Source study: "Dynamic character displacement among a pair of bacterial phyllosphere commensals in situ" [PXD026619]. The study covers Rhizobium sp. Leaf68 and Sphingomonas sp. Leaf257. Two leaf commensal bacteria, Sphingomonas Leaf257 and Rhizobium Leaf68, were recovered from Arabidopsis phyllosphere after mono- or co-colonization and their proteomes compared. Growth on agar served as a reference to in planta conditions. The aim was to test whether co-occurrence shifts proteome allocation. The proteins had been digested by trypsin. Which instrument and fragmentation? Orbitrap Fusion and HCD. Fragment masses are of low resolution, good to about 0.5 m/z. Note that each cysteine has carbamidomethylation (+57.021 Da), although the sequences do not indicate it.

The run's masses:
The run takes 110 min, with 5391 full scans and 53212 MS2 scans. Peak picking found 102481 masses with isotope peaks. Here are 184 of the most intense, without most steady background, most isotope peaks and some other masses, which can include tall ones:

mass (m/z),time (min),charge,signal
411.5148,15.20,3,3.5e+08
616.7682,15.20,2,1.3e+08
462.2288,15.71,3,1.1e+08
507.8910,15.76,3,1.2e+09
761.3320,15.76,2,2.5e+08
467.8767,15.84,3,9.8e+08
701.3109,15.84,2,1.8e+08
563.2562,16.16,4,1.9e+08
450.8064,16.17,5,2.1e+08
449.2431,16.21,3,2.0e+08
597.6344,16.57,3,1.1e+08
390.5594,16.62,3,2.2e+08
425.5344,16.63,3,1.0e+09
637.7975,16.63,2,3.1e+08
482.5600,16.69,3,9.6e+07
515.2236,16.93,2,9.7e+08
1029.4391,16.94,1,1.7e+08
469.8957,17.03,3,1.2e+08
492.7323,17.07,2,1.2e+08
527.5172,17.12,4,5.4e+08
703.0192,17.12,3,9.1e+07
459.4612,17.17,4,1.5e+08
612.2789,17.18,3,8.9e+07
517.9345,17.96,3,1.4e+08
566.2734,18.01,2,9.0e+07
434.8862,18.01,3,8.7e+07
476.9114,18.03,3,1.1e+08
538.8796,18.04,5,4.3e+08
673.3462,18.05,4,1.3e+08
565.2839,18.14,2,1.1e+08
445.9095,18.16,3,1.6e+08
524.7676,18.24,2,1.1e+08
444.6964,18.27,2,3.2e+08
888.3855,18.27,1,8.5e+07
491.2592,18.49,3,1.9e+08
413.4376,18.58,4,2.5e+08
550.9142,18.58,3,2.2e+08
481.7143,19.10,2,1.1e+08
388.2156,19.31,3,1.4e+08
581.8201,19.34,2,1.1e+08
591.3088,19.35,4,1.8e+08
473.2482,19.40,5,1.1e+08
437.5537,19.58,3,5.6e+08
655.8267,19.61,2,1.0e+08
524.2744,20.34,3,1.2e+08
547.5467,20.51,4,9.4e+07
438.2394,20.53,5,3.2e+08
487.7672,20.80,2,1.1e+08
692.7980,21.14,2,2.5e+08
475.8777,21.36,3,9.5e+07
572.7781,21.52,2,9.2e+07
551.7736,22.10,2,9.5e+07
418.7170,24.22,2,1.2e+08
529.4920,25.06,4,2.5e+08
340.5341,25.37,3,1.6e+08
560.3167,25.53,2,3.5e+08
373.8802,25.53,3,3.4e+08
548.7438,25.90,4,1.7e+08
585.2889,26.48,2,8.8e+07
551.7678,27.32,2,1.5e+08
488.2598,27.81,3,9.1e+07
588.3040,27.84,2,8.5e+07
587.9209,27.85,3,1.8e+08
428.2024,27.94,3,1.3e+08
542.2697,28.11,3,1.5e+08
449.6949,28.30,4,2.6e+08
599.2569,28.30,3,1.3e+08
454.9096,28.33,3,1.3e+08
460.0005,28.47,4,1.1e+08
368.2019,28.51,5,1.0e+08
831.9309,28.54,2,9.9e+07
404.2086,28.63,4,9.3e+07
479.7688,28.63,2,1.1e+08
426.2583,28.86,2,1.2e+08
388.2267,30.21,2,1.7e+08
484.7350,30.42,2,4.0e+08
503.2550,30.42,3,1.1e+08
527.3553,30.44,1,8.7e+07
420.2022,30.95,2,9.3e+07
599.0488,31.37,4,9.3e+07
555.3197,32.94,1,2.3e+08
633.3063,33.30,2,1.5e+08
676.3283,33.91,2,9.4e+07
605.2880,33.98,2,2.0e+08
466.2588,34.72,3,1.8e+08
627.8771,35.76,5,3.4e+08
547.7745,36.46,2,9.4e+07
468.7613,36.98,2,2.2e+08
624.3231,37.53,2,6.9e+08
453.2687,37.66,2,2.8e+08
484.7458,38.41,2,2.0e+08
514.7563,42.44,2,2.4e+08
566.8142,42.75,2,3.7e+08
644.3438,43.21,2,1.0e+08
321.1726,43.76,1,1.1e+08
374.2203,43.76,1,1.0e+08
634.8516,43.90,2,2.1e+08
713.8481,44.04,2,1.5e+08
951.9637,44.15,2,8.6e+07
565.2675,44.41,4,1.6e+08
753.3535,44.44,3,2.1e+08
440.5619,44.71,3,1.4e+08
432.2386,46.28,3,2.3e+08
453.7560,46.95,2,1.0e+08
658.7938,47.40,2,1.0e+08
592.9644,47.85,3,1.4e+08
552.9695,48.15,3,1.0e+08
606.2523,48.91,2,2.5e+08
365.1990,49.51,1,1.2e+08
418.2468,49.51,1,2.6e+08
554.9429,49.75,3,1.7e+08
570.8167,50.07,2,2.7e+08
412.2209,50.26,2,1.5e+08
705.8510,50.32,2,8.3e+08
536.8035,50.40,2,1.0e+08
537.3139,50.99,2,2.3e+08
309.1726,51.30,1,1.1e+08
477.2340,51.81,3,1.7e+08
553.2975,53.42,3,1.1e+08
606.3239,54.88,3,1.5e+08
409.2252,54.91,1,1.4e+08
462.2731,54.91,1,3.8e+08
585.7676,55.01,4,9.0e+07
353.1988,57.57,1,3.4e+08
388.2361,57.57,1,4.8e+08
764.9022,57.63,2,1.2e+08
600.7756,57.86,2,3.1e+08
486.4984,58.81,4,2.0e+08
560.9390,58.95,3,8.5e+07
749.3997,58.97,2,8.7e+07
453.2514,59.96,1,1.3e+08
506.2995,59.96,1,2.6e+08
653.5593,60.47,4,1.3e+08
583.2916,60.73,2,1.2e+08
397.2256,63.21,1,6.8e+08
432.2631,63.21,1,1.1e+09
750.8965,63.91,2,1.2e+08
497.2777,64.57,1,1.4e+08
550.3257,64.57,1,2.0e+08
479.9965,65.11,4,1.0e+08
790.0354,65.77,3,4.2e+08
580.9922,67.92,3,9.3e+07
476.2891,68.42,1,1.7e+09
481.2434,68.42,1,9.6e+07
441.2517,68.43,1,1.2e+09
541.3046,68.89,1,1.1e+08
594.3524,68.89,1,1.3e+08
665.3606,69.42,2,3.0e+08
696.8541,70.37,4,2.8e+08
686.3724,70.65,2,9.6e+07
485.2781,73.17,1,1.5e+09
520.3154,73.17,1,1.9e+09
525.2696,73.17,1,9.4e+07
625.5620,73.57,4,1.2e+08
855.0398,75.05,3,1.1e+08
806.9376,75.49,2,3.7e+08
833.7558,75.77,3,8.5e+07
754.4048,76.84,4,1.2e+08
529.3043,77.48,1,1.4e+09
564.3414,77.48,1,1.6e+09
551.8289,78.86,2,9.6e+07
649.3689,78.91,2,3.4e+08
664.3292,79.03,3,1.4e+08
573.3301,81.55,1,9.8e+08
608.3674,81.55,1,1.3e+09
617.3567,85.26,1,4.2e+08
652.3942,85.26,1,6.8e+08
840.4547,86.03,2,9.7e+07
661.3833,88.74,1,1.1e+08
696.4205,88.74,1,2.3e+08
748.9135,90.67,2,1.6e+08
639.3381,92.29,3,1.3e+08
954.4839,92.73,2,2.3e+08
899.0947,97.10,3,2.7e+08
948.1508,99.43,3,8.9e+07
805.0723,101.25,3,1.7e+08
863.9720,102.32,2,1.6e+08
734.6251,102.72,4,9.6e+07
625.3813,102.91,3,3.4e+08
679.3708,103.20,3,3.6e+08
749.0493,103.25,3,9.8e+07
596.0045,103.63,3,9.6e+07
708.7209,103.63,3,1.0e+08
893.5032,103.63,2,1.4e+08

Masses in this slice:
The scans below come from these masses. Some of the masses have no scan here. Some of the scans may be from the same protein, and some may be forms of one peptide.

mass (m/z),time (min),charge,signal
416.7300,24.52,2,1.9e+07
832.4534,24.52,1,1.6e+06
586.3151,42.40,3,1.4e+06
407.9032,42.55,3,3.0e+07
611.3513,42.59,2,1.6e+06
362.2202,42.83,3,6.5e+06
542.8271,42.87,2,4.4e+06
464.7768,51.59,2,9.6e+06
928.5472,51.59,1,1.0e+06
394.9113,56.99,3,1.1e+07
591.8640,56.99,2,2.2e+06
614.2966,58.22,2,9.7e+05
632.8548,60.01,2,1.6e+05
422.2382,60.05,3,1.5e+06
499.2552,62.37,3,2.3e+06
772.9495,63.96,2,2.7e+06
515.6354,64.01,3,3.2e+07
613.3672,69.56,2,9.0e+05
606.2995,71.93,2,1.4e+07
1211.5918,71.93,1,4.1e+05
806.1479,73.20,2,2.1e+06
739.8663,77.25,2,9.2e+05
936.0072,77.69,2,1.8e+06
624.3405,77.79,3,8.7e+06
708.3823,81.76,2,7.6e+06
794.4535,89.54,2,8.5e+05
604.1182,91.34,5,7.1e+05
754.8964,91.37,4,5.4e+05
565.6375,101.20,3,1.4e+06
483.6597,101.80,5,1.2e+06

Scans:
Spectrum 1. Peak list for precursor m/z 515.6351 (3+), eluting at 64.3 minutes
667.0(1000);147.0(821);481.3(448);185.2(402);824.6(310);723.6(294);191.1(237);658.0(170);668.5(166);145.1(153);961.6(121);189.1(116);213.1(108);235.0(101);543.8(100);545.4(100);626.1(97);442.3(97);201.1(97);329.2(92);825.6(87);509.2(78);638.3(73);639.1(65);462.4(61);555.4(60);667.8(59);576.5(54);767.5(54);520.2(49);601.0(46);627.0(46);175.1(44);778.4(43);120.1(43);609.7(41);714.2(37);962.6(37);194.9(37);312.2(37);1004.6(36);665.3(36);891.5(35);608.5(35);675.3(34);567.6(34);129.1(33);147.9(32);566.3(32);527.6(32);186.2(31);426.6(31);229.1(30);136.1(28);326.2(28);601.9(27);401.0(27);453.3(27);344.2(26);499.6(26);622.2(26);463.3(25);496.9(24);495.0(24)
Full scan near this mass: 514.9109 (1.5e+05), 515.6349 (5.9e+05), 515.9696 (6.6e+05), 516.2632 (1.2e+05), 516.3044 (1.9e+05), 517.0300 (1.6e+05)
Candidate sequences:
- VLGGEGAHGVLILGPR (high, 99%)
From: phosphoserine transaminase (HKX05_09055, A0A7Y7QUD0, Sphingomonas sanguinis)
Peak labels: 667.0 y14^2 | 481.3 y9^2 | 185.2 a2 | 824.6 y8 | 723.6 y15^2 | 658.0 y14-18^2 | 668.5 y6 | 961.6 y9 | 213.1 b2 | 545.4 y11^2 | 442.3 y4 | 329.2 y3 | 825.6 y8+i | 638.3 y13^2 | 555.4 y5 | 767.5 y7 | 175.1 y1 | 778.4 b9 | 962.6 y9+i | 312.2 y3-17 | 566.3 b7-18

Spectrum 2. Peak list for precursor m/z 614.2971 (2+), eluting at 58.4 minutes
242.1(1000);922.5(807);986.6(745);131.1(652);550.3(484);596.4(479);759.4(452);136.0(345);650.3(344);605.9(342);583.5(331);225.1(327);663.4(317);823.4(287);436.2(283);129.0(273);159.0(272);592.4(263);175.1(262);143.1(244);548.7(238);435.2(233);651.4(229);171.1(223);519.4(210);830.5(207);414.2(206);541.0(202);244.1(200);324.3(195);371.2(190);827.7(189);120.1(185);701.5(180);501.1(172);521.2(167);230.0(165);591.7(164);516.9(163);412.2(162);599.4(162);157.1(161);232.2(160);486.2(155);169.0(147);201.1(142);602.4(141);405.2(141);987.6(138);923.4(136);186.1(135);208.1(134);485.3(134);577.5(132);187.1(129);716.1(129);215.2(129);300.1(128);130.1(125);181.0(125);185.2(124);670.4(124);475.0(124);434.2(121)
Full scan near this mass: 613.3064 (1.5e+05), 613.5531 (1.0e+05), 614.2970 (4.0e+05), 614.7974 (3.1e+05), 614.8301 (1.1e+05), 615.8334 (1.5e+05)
Candidate sequences:
- LQYCIDLM(+15.99)R (high, 99%)
From: phosphoserine transaminase (HKX05_09055, A0A7Y7QUD0, Sphingomonas sanguinis)
Peak labels: 242.1 b2 | 986.6 y7 | 550.3 y4 | 136.0 imm(Y) | 225.1 b2-17 | 663.4 y5 | 823.4 y6 | 175.1 y1 | 435.2 y3 | 412.2 y6^2 | 157.1 y1-18 | 405.2 b3 | 987.6 y7+i

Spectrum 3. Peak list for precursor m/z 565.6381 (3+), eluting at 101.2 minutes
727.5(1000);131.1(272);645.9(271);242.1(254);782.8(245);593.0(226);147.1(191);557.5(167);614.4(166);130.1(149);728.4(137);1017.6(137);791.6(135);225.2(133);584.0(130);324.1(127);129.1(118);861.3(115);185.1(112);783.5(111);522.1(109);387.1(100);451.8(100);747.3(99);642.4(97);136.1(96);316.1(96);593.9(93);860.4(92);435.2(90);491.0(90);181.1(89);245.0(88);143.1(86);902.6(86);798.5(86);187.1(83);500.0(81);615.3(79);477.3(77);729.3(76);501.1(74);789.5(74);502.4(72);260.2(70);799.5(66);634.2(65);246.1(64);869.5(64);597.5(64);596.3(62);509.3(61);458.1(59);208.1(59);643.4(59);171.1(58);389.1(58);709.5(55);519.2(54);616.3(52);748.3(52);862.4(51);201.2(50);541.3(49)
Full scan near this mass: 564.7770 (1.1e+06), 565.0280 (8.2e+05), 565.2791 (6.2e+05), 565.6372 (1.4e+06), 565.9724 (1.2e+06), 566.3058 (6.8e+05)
Against scan 2, this peptide measures about 467.31 Da heavier. Recurring here: that scan's b2. Shifted by that mass, divided by the ion's charge: scan 2's y3 to 902.6 (y7 here), y4 to 1017.6 (y8 here), y6^2 to 645.9 (y10^2 here).
Candidate sequences:
- LQYCIDLMRELLK (high, 99%)
From: phosphoserine transaminase (HKX05_09055, A0A7Y7QUD0, Sphingomonas sanguinis)
Peak labels: 727.5 y11^2 | 645.9 y10^2 | 242.1 b2 | 147.1 y1 | 130.1 y1-17 | 1017.6 y8 | 791.6 y12^2 | 225.2 b2-17 | 129.1 y1-18 | 387.1 b3-18 | 451.8 y7^2 | 136.1 imm(Y) | 902.6 y7 | 187.1 y3^2 | 789.5 y6 | 260.2 y2 | 597.5 b9^2 | 509.3 y8^2 | 709.5 b11-18^2 | 519.2 b8^2

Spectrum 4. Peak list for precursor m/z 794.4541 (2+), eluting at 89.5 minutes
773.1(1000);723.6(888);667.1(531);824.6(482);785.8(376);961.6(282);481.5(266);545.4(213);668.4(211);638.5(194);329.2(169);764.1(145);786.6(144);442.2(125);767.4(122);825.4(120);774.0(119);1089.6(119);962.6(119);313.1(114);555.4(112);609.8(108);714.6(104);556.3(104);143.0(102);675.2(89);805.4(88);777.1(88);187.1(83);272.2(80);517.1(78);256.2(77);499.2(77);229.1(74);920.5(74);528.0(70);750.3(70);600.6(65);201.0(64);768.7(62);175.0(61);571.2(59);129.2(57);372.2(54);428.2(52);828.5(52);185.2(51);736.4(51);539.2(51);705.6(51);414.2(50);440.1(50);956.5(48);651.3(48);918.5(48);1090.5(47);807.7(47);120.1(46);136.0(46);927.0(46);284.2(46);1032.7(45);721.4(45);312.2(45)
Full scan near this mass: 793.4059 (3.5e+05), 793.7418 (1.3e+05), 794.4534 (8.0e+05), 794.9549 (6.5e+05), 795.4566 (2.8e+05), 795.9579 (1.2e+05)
Relative to scan 1, this peptide measures about 43.01 Da heavier. The peaks in common include that scan's y7, y8, y9, y9^2, y11^2, y13^2, y14^2 and y15^2. Shifted by that mass: scan 1's b2 to 256.2.
Candidate sequences:
- (+43.01)-VLGGEGAHGVLILGPR (fairly high, 85%)
- none of these (very low, 15%)
From: phosphoserine transaminase (HKX05_09055, A0A7Y7QUD0, Sphingomonas sanguinis)
Peak labels: 723.6 y15^2 | 667.1 y14^2 | 824.6 y8 | 785.8 parent-18^2 | 961.6 y9 | 481.5 y9^2 | 545.4 y11^2 | 668.4 y6 | 638.5 y13^2 | 329.2 y3 | 442.2 y4 | 767.4 y7 | 825.4 y8+i | 1089.6 y11 | 962.6 y9+i | 313.1 b3 | 555.4 y5 | 609.8 y12^2 | 714.6 y15-18^2 | 556.3 b6 | 143.0 b1 | 272.2 y2 | 256.2 b2 | 499.2 b5 | 920.5 b10 | 175.0 y1 | 736.4 a8 | 539.2 b6-17 | 1090.5 y11+i | 1032.7 y10 | 312.2 y3-17

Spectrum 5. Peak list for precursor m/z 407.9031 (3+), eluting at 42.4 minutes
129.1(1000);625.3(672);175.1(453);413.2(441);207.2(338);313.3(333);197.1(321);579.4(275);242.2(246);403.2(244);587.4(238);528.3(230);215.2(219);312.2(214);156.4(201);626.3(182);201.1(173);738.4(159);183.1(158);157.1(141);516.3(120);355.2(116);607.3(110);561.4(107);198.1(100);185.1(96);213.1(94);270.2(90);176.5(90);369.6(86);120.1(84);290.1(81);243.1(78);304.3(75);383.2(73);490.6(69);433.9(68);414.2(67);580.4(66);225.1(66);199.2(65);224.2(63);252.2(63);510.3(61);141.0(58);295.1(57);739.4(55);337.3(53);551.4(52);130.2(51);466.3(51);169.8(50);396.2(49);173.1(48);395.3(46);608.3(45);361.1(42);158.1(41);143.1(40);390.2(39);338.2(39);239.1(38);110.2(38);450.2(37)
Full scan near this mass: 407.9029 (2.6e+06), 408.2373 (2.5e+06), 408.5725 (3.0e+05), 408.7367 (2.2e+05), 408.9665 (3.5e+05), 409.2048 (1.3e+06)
Candidate sequences:
- ELLKLPDTHR (high, 99%)
From: phosphoserine transaminase (HKX05_09055, A0A7Y7QUD0, Sphingomonas sanguinis)
Peak labels: 625.3 y5 | 175.1 y1 | 413.2 y3 | 207.2 y3^2 | 313.3 y5^2 | 579.4 b5-18 | 528.3 y4 | 215.2 a2 | 312.2 y2 | 626.3 y5+i | 738.4 y6 | 157.1 y1-18 or y2^2 | 607.3 y5-18 | 369.6 y6^2 | 433.9 y7^2 | 414.2 y3+i | 225.1 b2-18 | 510.3 y4-18 | 295.1 y2-17 | 739.4 y6+i | 466.3 b4-18 | 395.3 y3-18 | 110.2 imm(H)

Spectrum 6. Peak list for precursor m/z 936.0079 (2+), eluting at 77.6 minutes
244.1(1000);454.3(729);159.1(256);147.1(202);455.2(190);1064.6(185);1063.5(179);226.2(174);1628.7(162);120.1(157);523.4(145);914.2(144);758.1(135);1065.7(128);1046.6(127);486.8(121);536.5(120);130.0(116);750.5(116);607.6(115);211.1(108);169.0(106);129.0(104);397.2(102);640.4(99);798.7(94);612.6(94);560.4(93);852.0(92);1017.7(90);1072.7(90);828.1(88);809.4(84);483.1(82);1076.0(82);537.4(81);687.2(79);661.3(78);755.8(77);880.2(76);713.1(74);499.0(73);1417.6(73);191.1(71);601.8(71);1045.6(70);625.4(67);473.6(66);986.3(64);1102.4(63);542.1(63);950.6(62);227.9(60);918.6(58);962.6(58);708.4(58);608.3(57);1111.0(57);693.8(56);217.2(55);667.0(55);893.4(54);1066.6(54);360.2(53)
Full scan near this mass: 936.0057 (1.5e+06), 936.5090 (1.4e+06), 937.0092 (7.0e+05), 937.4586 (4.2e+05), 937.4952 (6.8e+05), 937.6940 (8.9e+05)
Candidate sequences:
- AVERLETYTPAWPLPK (high, 99%)
From: phosphoserine transaminase (HKX05_09055, A0A7Y7QUD0, Sphingomonas sanguinis)
Peak labels: 244.1 y2 | 454.3 y4 | 159.1 imm(W) | 147.1 y1 | 455.2 y4+i | 1063.5 b9 | 226.2 y2-18 | 758.1 b13^2 | 130.0 y1-17 | 129.0 y1-18 | 640.4 y5 | 1072.7 y9 | 1417.6 b12 | 1045.6 b9-18 | 962.6 b8 | 708.4 y12^2

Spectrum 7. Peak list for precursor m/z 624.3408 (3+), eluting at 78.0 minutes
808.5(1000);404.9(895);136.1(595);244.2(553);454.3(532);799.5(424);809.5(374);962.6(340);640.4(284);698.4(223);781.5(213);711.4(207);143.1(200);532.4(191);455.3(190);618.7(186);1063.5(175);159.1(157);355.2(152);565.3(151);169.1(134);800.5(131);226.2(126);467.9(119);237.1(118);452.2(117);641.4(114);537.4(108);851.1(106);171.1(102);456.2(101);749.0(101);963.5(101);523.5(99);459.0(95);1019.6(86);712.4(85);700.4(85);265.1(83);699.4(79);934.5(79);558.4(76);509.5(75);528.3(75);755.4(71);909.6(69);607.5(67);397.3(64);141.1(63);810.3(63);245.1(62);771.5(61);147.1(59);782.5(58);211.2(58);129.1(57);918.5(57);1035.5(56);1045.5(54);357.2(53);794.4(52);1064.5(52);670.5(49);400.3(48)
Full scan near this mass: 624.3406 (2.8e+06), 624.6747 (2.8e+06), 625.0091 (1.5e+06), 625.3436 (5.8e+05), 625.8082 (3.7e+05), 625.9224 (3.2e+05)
Same neutral mass as scan 6, in a different charge state and at about the same time. Shared peaks include scan 6's b8, b9, y1, y2, y4 and y5.
Candidate sequences:
- AVERLETYTPAWPLPK (high, 99%)
From: phosphoserine transaminase (HKX05_09055, A0A7Y7QUD0, Sphingomonas sanguinis)
Peak labels: 808.5 y7 | 404.9 y7^2 | 136.1 imm(Y) | 244.2 y2 | 454.3 y4 | 799.5 b7 | 809.5 y7+i | 962.6 b8 | 640.4 y5 | 698.4 b6 | 781.5 b7-18 | 711.4 y6 | 143.1 a2 | 532.4 b9^2 | 618.7 parent-18^3 | 1063.5 b9 | 159.1 imm(W) | 800.5 b7+i | 226.2 y2-18 | 641.4 y5+i | 851.1 y14^2 | 171.1 b2 | 749.0 b13-18^2 | 963.5 b8+i | 523.5 b9-18^2 | 712.4 y6+i | 700.4 b12-18^2 | 909.6 y8 | 607.5 b11-18^2 | 147.1 y1 | 129.1 y1-18 | 1045.5 b9-18 | 357.2 y3 | 1064.5 b9+i | 400.3 b7^2

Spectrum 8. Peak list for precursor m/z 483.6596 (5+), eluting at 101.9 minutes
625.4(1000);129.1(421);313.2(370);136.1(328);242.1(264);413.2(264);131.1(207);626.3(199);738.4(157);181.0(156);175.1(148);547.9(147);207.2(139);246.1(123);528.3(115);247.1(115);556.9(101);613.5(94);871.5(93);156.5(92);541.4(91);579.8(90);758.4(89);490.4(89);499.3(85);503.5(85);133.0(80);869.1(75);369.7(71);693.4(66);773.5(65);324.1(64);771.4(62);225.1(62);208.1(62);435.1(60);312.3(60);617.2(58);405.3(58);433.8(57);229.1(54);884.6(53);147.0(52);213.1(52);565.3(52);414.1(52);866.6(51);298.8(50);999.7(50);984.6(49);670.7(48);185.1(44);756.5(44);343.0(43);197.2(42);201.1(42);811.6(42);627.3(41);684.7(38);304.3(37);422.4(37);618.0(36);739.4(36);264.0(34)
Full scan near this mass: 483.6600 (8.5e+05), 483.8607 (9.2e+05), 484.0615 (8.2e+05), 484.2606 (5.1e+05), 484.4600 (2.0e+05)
Relative to scan 3, this peptide measures about 719.37 Da heavier. Shared peaks include scan 3's b2. Shifted by that mass, divided by the ion's charge: that scan's y1 to 866.6 (y7 here), y7^2 to 811.6 (y13^2 here), y8^2 to 869.1 (y14^2 here).
Candidate sequences:
- LQYCIDLMRELLKLPDTHR (high, 99%)
From: phosphoserine transaminase (HKX05_09055, A0A7Y7QUD0, Sphingomonas sanguinis)
Peak labels: 625.4 y5 | 313.2 y5^2 | 136.1 imm(Y) | 242.1 b2 | 413.2 y3 | 626.3 y5+i | 738.4 y6 | 175.1 y1 | 207.2 y3^2 | 528.3 y4 | 156.5 y2^2 | 541.4 y13^3 | 579.8 y14^3 | 490.4 y8^2 | 869.1 y14^2 | 369.7 y6^2 | 225.1 b2-17 | 312.3 y2 | 405.3 b3 | 433.8 y7^2 | 565.3 b4 | 414.1 y3+i | 866.6 y7 | 811.6 y13^2 | 739.4 y6+i

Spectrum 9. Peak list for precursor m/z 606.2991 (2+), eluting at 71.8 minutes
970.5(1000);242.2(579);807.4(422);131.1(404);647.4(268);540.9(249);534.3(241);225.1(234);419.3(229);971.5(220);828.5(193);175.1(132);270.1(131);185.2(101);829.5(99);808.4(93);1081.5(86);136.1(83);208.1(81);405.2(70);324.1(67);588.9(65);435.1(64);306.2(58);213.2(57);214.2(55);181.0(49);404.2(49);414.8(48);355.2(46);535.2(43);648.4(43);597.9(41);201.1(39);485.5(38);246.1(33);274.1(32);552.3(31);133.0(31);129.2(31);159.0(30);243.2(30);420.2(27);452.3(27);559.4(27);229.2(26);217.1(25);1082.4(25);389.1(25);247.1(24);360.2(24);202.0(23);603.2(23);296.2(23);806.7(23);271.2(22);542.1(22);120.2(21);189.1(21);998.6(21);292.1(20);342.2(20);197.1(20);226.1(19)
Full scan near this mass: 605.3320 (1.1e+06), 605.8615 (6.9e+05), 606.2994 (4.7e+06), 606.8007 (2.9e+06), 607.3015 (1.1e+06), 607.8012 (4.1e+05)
Against scan 2, the neutral mass is about 16.00 Da lighter. The peaks in common include that scan's b2, b3 and y1. Moved by the same mass, divided by the ion's charge: scan 2's y3 to 419.3, y4 to 534.3, y5 to 647.4, y6 to 807.4, y6^2 to 404.2.
Candidate sequences:
- LQYCIDLMR (high, 99%)
From: phosphoserine transaminase (HKX05_09055, A0A7Y7QUD0, Sphingomonas sanguinis)
Peak labels: 970.5 y7 | 242.2 b2 | 807.4 y6 | 647.4 y5 | 540.9 y8-18^2 | 534.3 y4 | 225.1 b2-17 | 419.3 y3 | 971.5 y7+i | 175.1 y1 | 808.4 y6+i | 1081.5 y8-17 | 136.1 imm(Y) | 405.2 b3 | 306.2 y2 | 404.2 y6^2 | 535.2 y4+i | 648.4 y5+i | 420.2 y3+i | 1082.4 y8-17+i

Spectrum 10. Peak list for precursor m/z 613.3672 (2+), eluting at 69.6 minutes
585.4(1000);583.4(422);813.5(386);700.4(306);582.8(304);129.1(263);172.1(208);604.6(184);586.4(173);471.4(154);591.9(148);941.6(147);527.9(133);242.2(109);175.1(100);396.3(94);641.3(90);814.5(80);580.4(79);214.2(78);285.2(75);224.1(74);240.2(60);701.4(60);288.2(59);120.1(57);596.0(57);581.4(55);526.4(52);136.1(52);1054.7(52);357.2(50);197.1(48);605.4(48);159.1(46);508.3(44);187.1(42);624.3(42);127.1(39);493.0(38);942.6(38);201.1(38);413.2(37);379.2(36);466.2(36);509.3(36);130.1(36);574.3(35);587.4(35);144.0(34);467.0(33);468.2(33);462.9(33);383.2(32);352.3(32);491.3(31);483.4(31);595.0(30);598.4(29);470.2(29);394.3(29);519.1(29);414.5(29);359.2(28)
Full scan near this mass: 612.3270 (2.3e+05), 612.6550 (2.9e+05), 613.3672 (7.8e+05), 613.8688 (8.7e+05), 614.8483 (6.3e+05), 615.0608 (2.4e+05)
Candidate sequences:
- (+43.01)-QLKLDPTVLR (fairly high, 90%)
From: phosphoserine transaminase (HKX05_09055, A0A7Y7QUD0, Sphingomonas sanguinis)
Peak labels: 585.4 y5 | 813.5 y7 | 700.4 y6 | 172.1 b1 | 604.6 parent-18^2 | 586.4 y5+i | 471.4 y4-17 or y8^2 | 941.6 y8 | 527.9 y9^2 | 175.1 y1 | 396.3 b3-17 | 641.3 b5 | 814.5 y7+i | 285.2 b2 | 701.4 y6+i | 288.2 y2 | 526.4 b4 | 1054.7 y9 | 508.3 b4-18 | 624.3 b5-17 | 942.6 y8+i | 413.2 b3 | 144.0 a1

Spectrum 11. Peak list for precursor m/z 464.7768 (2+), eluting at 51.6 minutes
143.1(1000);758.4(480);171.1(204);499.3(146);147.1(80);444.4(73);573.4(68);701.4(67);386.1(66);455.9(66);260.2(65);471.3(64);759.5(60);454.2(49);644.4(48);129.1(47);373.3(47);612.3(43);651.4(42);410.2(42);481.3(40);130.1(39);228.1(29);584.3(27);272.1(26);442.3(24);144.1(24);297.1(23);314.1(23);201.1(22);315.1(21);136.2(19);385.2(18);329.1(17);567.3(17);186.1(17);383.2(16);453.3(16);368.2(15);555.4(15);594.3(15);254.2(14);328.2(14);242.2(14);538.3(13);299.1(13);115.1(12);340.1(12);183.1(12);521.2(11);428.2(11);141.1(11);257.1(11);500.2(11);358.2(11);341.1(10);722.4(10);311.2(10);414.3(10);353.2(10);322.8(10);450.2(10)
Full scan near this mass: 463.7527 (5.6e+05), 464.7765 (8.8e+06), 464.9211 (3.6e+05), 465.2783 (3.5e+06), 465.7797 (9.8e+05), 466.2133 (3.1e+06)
Candidate sequences:
- GLGGAEALIK (high, 99%)
From: phosphoserine transaminase (HKX05_09055, A0A7Y7QUD0, Sphingomonas sanguinis)
Peak labels: 143.1 a2 | 758.4 y8 | 171.1 b2 | 147.1 y1 | 444.4 y4 | 573.4 y5 | 701.4 y7 | 455.9 parent-18^2 | 260.2 y2 | 759.5 y8+i | 644.4 y6 | 129.1 y1-18 | 373.3 y3 | 651.4 b8-18 | 228.1 b3

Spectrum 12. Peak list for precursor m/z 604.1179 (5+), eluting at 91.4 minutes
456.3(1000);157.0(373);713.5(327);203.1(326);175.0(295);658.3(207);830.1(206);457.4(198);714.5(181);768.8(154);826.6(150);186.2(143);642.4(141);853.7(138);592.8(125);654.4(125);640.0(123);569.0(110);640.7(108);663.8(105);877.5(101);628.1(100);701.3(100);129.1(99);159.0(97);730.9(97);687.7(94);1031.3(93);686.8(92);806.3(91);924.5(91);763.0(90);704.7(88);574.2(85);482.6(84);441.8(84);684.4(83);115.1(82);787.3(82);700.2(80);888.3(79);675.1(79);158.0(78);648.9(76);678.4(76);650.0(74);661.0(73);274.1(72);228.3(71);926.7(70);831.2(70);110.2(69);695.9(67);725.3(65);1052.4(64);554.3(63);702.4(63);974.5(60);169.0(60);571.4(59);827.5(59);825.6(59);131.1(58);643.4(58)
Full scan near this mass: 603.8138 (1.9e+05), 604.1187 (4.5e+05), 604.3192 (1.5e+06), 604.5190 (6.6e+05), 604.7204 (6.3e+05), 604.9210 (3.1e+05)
Candidate sequences:
- SDANAAALNKIVEERDWLGHLAADPAIR (high, 99%)
From: phosphoserine transaminase (HKX05_09055, A0A7Y7QUD0, Sphingomonas sanguinis)
Peak labels: 456.3 y4 | 713.5 y7 | 203.1 b2 | 175.0 y1 or a2 | 830.1 y22^3 | 457.4 y4+i | 714.5 y7+i | 768.8 y20^3 or b21^3 | 826.6 y8 | 642.4 y6 | 853.7 y23^3 | 877.5 y24^3 | 159.0 imm(W) | 1031.3 y18^2 | 806.3 y21^3 | 574.2 y15^3 | 482.6 y9^2 | 274.1 b3 | 110.2 imm(H) | 554.3 y5-17 | 974.5 y17^2 | 571.4 y5 | 827.5 y8+i | 643.4 y6+i

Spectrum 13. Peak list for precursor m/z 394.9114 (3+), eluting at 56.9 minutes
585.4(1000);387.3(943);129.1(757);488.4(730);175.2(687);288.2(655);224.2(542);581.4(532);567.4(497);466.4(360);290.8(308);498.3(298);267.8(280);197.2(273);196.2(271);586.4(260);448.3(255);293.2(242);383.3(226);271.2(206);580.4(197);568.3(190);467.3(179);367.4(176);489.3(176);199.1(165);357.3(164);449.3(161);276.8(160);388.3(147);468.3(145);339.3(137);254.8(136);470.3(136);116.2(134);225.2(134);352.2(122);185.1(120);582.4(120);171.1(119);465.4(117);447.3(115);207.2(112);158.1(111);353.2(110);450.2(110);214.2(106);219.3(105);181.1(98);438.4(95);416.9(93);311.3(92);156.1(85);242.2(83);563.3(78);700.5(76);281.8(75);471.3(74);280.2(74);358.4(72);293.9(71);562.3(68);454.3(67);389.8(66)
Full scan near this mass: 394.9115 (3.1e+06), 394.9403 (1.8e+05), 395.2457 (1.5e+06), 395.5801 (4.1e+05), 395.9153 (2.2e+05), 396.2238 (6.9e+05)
Compared with scan 10, the neutral mass is about 43.01 Da lighter. The peaks in common include scan 10's y1, y2, y5 and y6. Moved by the same mass: scan 10's b2 to 242.2.
Candidate sequences:
- QLKLDPTVLR (high, 99%)
From: phosphoserine transaminase (HKX05_09055, A0A7Y7QUD0, Sphingomonas sanguinis)
Peak labels: 585.4 y5 | 387.3 y3 | 488.4 y4 | 175.2 y1 | 288.2 y2 | 224.2 b2-18 | 290.8 b5-18^2 | 586.4 y5+i | 448.3 b8^2 | 293.2 y5^2 | 271.2 y2-17 | 580.4 b5-18 | 489.3 y4+i | 388.3 y3+i | 470.3 y4-18 | 465.4 b4-18 | 158.1 y1-17 | 214.2 a2 | 242.2 b2 | 700.5 y6 | 389.8 b7-18^2

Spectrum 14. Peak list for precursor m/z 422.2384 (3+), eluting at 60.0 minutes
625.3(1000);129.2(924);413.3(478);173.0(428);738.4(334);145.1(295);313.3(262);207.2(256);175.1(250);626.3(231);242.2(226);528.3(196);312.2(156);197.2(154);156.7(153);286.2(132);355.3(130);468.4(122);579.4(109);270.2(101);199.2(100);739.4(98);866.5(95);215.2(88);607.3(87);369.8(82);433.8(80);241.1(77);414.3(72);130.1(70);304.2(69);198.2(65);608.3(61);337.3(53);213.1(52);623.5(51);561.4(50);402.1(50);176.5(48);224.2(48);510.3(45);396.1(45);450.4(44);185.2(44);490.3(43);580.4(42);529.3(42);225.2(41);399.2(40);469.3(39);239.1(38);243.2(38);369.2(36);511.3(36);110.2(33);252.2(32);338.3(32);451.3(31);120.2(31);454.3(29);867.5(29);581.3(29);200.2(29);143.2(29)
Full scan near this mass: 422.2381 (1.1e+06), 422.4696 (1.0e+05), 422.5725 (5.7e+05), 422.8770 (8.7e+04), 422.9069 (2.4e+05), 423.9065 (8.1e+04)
Relative to scan 5, the neutral mass is about 43.01 Da heavier. Shared peaks include that scan's y3, y3^2, y4, y5, y5^2, y6, y6^2 and y7^2.
Candidate sequences:
- (+43.01)-ELLKLPDTHR (fairly high, 90%)
From: phosphoserine transaminase (HKX05_09055, A0A7Y7QUD0, Sphingomonas sanguinis)
Peak labels: 625.3 y5 | 413.3 y3 | 173.0 b1 | 738.4 y6 | 145.1 a1 | 313.3 y5^2 | 207.2 y3^2 | 175.1 y1 | 626.3 y5+i | 528.3 y4 | 312.2 y2 | 156.7 y2^2 | 286.2 b2 | 468.4 b8-18^2 | 739.4 y6+i | 866.5 y7 | 607.3 y5-18 | 369.8 y6^2 | 433.8 y7^2 | 414.3 y3+i | 490.3 y8^2 | 529.3 y4+i | 399.2 b3 | 110.2 imm(H) | 867.5 y7+i

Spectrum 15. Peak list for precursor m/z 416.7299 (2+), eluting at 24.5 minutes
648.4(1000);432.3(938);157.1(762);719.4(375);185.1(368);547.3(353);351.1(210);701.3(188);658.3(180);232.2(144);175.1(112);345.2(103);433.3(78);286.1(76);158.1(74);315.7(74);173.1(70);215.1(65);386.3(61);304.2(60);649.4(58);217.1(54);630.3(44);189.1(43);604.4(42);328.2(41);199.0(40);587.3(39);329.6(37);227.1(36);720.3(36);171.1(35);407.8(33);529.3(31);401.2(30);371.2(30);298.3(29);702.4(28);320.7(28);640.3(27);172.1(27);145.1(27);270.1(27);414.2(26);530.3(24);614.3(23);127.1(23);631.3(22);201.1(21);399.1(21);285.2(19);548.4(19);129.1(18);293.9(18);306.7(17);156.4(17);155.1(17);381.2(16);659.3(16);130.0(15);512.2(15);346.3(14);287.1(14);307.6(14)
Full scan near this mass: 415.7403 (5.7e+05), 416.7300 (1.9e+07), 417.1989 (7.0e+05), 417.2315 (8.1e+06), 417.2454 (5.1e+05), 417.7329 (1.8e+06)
Candidate sequences:
- LATDSLGR (high, 99%)
From: phosphoserine transaminase (HKX05_09055, A0A7Y7QUD0, Sphingomonas sanguinis)
Peak labels: 648.4 y6 | 432.3 y4 | 157.1 a2 or y1-18 | 719.4 y7 | 185.1 b2 | 547.3 y5 | 351.1 y7-18^2 | 701.3 y7-18 | 658.3 b7 | 232.2 y2 | 175.1 y1 | 345.2 y3 | 433.3 y4+i | 286.1 b3 | 215.1 y2-17 | 649.4 y6+i | 328.2 y3-17 | 720.3 y7+i | 529.3 y5-18 | 401.2 b4 | 640.3 b7-18 | 414.2 y4-18 | 548.4 y5+i | 659.3 b7+i

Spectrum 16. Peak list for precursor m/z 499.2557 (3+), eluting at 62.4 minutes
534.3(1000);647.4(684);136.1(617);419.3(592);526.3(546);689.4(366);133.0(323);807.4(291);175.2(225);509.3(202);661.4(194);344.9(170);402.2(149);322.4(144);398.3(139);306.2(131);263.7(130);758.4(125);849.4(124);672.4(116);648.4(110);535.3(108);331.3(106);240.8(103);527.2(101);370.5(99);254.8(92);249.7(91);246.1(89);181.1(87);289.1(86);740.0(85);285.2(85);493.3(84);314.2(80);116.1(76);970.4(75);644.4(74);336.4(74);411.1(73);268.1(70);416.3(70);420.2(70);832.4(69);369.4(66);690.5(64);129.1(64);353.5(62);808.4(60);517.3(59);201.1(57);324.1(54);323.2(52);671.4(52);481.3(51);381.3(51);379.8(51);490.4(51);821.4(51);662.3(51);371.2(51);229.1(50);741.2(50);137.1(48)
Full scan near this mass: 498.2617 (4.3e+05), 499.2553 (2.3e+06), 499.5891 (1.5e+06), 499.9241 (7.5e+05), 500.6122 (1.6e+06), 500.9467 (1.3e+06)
Compared with scan 9, this peptide measures about 284.16 Da heavier. Recurring here: that scan's y1, y2, y3, y4, y5, y6 and y7. Shifted by that mass: scan 9's b2 to 526.3 (b4 here), b3 to 689.4 (b5 here).
Candidate sequences:
- QRLQYCIDLMR (high, 99%)
From: phosphoserine transaminase (HKX05_09055, A0A7Y7QUD0, Sphingomonas sanguinis)
Peak labels: 534.3 y4 | 647.4 y5 | 136.1 imm(Y) | 419.3 y3 | 526.3 b4 | 689.4 b5 | 807.4 y6 | 175.2 y1 | 509.3 b4-17 | 661.4 b10^2 | 402.2 y3-17 | 398.3 b3 | 306.2 y2 | 263.7 b4^2 | 849.4 b6 | 672.4 b5-17 | 648.4 y5+i | 535.3 y4+i | 527.2 b4+i | 289.1 y2-17 | 285.2 b2 | 493.3 parent-18^3 | 970.4 y7 | 416.3 b6-18^2 | 420.2 y3+i | 832.4 b6-17 | 690.5 b5+i | 808.4 y6+i | 517.3 y4-17 | 671.4 b5-18 | 381.3 b3-17

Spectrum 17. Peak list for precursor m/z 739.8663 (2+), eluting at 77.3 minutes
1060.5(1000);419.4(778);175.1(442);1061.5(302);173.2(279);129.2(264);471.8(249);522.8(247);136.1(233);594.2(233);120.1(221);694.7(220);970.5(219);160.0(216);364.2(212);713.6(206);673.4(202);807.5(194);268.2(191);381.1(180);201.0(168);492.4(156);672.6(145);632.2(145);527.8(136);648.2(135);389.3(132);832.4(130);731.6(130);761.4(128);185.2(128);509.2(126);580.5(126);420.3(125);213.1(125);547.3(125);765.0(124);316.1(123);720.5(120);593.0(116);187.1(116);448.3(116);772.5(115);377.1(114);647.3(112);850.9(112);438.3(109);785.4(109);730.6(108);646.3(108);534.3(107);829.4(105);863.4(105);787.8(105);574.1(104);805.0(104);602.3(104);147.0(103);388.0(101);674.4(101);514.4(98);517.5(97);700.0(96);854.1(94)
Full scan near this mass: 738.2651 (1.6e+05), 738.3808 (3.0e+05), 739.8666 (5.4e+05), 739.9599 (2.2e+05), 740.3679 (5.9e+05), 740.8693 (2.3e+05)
Relative to scan 16, this peptide measures about 17.03 Da lighter. Shared peaks include that scan's y1, y3, y4, y5, y6 and y7. Shifted by that mass: scan 16's b2 to 268.2, b3 to 381.1, b6 to 832.4.
Candidate sequences:
- (-17.03)-QRLQYCIDLMR (high, 99%)
From: phosphoserine transaminase (HKX05_09055, A0A7Y7QUD0, Sphingomonas sanguinis)
Peak labels: 1060.5 b8 | 419.4 y3 | 175.1 y1 | 1061.5 b8+i | 136.1 imm(Y) | 970.5 y7 | 364.2 b3-17 | 807.5 y6 | 268.2 b2 | 381.1 b3 | 492.4 b4-17 | 832.4 b6 | 420.3 y3+i | 647.3 y5 | 534.3 y4

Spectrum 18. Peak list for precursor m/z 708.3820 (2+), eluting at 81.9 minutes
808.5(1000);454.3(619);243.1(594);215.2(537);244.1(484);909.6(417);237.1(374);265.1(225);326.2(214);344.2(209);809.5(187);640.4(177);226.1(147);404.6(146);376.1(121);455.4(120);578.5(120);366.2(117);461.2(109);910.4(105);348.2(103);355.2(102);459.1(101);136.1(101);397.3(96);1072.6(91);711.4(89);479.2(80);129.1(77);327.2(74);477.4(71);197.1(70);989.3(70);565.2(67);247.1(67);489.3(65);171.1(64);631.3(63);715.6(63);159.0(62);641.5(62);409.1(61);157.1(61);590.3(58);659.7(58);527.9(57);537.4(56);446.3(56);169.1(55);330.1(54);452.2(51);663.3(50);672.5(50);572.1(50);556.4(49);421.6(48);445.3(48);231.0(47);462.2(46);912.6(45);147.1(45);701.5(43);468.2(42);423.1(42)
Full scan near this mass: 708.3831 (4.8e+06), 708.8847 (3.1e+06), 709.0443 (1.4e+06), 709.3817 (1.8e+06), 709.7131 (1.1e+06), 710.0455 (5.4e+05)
Compared with scan 7, this peptide measures about 455.25 Da lighter. The peaks in common include scan 7's y1, y4, y5, y6, y7, y7^2 and y8. Shifted by that mass: that scan's b6 to 243.1 (b2 here), b7 to 344.2 (b3 here).
Candidate sequences:
- LETYTPAWPLPK (high, 99%)
From: phosphoserine transaminase (HKX05_09055, A0A7Y7QUD0, Sphingomonas sanguinis)
Peak labels: 808.5 y7 | 454.3 y4 | 243.1 b2 | 215.2 a2 | 909.6 y8 | 326.2 b3-18 | 344.2 b3 | 809.5 y7+i | 640.4 y5 | 226.1 y2-18 | 404.6 y7^2 | 578.5 y10-18^2 | 910.4 y8+i | 136.1 imm(Y) | 1072.6 y9 | 711.4 y6 | 479.2 a4 | 129.1 y1-18 | 489.3 b4-18 | 159.0 imm(W) | 641.5 y5+i | 590.3 b5-18 | 147.1 y1

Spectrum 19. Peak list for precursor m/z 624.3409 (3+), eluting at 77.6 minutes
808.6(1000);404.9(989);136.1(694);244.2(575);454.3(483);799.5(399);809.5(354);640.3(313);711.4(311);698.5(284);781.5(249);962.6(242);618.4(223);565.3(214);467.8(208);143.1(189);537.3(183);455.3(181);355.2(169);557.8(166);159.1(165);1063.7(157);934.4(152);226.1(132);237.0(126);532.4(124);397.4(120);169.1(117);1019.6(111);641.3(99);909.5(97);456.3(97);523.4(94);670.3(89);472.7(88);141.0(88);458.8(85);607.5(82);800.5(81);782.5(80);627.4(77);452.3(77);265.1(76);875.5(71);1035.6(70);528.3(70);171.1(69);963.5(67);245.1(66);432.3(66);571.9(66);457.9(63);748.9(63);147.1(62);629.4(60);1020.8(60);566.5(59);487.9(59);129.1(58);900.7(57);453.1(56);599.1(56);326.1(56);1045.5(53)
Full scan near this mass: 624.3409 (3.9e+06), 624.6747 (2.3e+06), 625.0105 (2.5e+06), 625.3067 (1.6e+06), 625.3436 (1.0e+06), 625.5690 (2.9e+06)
The same precursor as scan 7 and at about the same time. The peaks in common include that scan's y1, y2, y4, y5, y6, y7, y7^2 and y8.
Candidate sequences:
- AVERLETYTPAWPLPK (high, 99%)
From: phosphoserine transaminase (HKX05_09055, A0A7Y7QUD0, Sphingomonas sanguinis)
Peak labels: 808.6 y7 | 404.9 y7^2 | 136.1 imm(Y) | 244.2 y2 | 454.3 y4 | 799.5 b7 | 809.5 y7+i | 640.3 y5 | 711.4 y6 | 698.5 b6 | 781.5 b7-18 | 962.6 b8 | 618.4 parent-18^3 | 143.1 a2 | 537.3 y9^2 | 159.1 imm(W) | 1063.7 b9 | 226.1 y2-18 | 532.4 b9^2 | 641.3 y5+i | 909.5 y8 | 523.4 b9-18^2 | 670.3 a6 | 472.7 b8-18^2 | 607.5 b11-18^2 | 800.5 b7+i | 171.1 b2 | 963.5 b8+i | 571.9 b10-18^2 | 748.9 b13-18^2 | 147.1 y1 | 129.1 y1-18 | 900.7 y15^2 | 1045.5 b9-18

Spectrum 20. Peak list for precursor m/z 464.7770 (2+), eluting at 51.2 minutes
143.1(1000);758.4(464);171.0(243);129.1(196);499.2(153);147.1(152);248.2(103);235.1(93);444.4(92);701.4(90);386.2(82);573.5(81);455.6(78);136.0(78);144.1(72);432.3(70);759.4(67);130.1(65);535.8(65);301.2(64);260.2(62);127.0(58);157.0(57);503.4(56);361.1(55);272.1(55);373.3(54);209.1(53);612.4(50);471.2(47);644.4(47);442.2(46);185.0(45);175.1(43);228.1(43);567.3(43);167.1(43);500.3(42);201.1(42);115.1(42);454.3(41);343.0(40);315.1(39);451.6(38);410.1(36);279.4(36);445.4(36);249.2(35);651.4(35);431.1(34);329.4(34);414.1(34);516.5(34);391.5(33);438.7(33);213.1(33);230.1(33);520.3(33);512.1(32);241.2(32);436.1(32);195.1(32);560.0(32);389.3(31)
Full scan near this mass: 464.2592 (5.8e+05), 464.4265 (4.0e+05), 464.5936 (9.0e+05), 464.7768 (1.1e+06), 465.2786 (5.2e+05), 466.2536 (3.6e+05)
Same precursor as scan 11 and at about the same time. Recurring here: that scan's y1, y2, y3, y4, y5, y6, y7 and y8.
Candidate sequences:
- GLGGAEALIK (high, 99%)
From: phosphoserine transaminase (HKX05_09055, A0A7Y7QUD0, Sphingomonas sanguinis)
Peak labels: 143.1 a2 | 758.4 y8 | 171.0 b2 | 129.1 y1-18 | 147.1 y1 | 444.4 y4 | 701.4 y7 | 573.5 y5 | 759.4 y8+i | 260.2 y2 | 373.3 y3 | 644.4 y6 | 228.1 b3 | 445.4 y4+i | 651.4 b8-18

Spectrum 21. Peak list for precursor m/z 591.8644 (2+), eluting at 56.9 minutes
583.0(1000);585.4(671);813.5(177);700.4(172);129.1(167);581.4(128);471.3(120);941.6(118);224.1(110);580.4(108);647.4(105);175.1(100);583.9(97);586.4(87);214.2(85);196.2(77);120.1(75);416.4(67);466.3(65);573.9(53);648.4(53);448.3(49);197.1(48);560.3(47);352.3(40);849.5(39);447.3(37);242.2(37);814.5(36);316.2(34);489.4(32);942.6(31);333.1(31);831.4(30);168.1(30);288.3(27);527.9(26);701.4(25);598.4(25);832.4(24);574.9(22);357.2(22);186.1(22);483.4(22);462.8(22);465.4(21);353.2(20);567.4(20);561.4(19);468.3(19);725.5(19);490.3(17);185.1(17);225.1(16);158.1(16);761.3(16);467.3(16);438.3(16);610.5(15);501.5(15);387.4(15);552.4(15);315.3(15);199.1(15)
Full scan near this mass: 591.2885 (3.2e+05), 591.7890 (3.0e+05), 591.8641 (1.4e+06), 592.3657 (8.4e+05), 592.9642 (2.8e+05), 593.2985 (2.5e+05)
The same neutral mass as scan 13, in a different charge state and at about the same time. The peaks in common include that scan's b2, y1, y2, y5 and y6.
Candidate sequences:
- QLKLDPTVLR (high, 99%)
From: phosphoserine transaminase (HKX05_09055, A0A7Y7QUD0, Sphingomonas sanguinis)
Peak labels: 583.0 parent-18^2 | 585.4 y5 | 813.5 y7 | 700.4 y6 | 581.4 b5-17 | 471.3 y4-17 or y8^2 | 941.6 y8 | 224.1 b2-18 | 580.4 b5-18 | 175.1 y1 | 586.4 y5+i | 214.2 a2 | 466.3 b4-17 | 352.3 b3-18 | 242.2 b2 | 814.5 y7+i | 942.6 y8+i | 288.3 y2 | 527.9 y9^2 | 701.4 y6+i | 598.4 b5 | 483.4 b4 | 465.4 b4-18 | 467.3 b4-17+i

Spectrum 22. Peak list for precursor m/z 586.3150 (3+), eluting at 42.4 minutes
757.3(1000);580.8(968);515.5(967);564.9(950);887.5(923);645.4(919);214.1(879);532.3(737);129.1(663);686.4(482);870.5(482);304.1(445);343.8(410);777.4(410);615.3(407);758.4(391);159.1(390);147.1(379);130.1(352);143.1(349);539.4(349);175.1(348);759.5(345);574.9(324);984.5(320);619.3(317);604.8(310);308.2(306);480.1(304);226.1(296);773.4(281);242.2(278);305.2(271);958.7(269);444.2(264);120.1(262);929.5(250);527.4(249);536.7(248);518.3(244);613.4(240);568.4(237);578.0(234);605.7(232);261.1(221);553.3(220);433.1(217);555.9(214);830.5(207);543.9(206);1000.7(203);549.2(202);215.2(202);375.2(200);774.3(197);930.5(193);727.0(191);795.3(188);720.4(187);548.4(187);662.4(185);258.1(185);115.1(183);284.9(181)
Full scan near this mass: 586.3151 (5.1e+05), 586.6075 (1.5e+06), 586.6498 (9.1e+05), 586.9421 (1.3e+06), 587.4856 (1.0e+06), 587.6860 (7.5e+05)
Candidate sequences:
- RSDANAAALNKIVEER (high, 99%)
From: phosphoserine transaminase (HKX05_09055, A0A7Y7QUD0, Sphingomonas sanguinis)
Peak labels: 757.3 b8 or y14^2 | 887.5 y7 | 645.4 y5 | 532.3 y4 | 129.1 a1 | 686.4 b7 | 870.5 b9 | 304.1 y2 | 343.8 b7^2 | 615.3 b6 | 175.1 y1 | 984.5 b10 | 308.2 b6^2 | 226.1 b2-18 | 773.4 y6 | 444.2 y7^2 | 536.7 y9^2 | 613.4 b12^2 | 433.1 y3 | 1000.7 y8

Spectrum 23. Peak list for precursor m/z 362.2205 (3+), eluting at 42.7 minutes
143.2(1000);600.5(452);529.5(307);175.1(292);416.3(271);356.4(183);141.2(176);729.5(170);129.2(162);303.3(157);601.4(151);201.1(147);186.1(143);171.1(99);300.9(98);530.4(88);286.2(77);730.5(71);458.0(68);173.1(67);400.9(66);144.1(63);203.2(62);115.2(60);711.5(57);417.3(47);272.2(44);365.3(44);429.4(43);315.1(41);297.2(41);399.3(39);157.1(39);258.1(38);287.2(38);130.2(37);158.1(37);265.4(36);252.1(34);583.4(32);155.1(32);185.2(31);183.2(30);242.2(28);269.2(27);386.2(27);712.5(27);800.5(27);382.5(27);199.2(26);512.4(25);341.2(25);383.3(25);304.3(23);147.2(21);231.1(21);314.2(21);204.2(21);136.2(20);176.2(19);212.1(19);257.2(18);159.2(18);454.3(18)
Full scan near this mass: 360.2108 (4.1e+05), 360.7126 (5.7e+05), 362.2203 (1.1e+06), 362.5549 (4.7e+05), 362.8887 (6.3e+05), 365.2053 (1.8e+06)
Compared with scan 20, this peptide measures about 156.10 Da heavier. Shared peaks include scan 20's b2. Shifted by that mass: scan 20's y1 to 303.3 (y2 here), y2 to 416.3 (y3 here), y3 to 529.5 (y4 here), y4 to 600.5 (y5 here), y5 to 729.5 (y6 here).
Candidate sequences:
- GLGGAEALIKR (high, 99%)
From: phosphoserine transaminase (HKX05_09055, A0A7Y7QUD0, Sphingomonas sanguinis)
Peak labels: 143.2 a2 | 600.5 y5 | 529.5 y4 | 175.1 y1 | 416.3 y3 | 729.5 y6 | 303.3 y2 | 601.4 y5+i | 201.1 y5^3 | 171.1 b2 | 300.9 y5^2 | 530.4 y4+i | 730.5 y6+i | 458.0 y9^2 | 400.9 y7^2 | 417.3 y3+i | 365.3 y6^2 | 429.4 y8^2 | 399.3 y3-17 | 157.1 y1-18 | 800.5 y7 | 512.4 y4-17

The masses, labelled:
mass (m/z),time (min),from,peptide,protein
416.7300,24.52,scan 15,LATDSLGR,phosphoserine transaminase (A0A7Y7QUD0)
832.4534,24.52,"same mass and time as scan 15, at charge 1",LATDSLGR,phosphoserine transaminase (A0A7Y7QUD0)
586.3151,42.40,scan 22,RSDANAAALNKIVEER,phosphoserine transaminase (A0A7Y7QUD0)
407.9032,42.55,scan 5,ELLKLPDTHR,phosphoserine transaminase (A0A7Y7QUD0)
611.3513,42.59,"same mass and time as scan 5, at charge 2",ELLKLPDTHR,phosphoserine transaminase (A0A7Y7QUD0)
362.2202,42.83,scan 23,GLGGAEALIKR,phosphoserine transaminase (A0A7Y7QUD0)
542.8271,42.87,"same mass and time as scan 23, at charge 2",GLGGAEALIKR,phosphoserine transaminase (A0A7Y7QUD0)
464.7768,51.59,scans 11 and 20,GLGGAEALIK,phosphoserine transaminase (A0A7Y7QUD0)
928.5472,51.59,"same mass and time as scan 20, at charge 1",GLGGAEALIK,phosphoserine transaminase (A0A7Y7QUD0)
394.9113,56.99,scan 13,QLKLDPTVLR,phosphoserine transaminase (A0A7Y7QUD0)
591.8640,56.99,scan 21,QLKLDPTVLR,phosphoserine transaminase (A0A7Y7QUD0)
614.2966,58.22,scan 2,LQYCIDLM(+15.99)R,phosphoserine transaminase (A0A7Y7QUD0)
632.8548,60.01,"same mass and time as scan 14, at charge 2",(+43.01)-ELLKLPDTHR,phosphoserine transaminase (A0A7Y7QUD0)
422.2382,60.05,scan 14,(+43.01)-ELLKLPDTHR,phosphoserine transaminase (A0A7Y7QUD0)
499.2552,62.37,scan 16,QRLQYCIDLMR,phosphoserine transaminase (A0A7Y7QUD0)
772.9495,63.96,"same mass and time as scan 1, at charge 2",VLGGEGAHGVLILGPR,phosphoserine transaminase (A0A7Y7QUD0)
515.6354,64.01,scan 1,VLGGEGAHGVLILGPR,phosphoserine transaminase (A0A7Y7QUD0)
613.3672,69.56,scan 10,(+43.01)-QLKLDPTVLR,phosphoserine transaminase (A0A7Y7QUD0)
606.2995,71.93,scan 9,LQYCIDLMR,phosphoserine transaminase (A0A7Y7QUD0)
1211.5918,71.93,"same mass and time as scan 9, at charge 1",LQYCIDLMR,phosphoserine transaminase (A0A7Y7QUD0)
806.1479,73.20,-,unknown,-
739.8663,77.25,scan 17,(-17.03)-QRLQYCIDLMR,phosphoserine transaminase (A0A7Y7QUD0)
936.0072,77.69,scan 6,AVERLETYTPAWPLPK,phosphoserine transaminase (A0A7Y7QUD0)
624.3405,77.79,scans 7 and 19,AVERLETYTPAWPLPK,phosphoserine transaminase (A0A7Y7QUD0)
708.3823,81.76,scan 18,LETYTPAWPLPK,phosphoserine transaminase (A0A7Y7QUD0)
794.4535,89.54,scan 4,(+43.01)-VLGGEGAHGVLILGPR,phosphoserine transaminase (A0A7Y7QUD0)
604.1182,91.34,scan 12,SDANAAALNKIVEERDWLGHLAADPAIR,phosphoserine transaminase (A0A7Y7QUD0)
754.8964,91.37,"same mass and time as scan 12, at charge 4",SDANAAALNKIVEERDWLGHLAADPAIR,phosphoserine transaminase (A0A7Y7QUD0)
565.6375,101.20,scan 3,LQYCIDLMRELLK,phosphoserine transaminase (A0A7Y7QUD0)
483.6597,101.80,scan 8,LQYCIDLMRELLKLPDTHR,phosphoserine transaminase (A0A7Y7QUD0)

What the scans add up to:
- Scans 1, 2, 3, 4, 5, 6, 7, 8, 9, 10, 11, 12, 13, 14, 15, 16, 17, 18, 19, 20, 21, 22 and 23: 14 peptides of phosphoserine transaminase (HKX05_09055, A0A7Y7QUD0, Sphingomonas sanguinis). These scans cover residues 41-48, 57-77, 121-130, 203-234 and 274-312 of its 385 residues.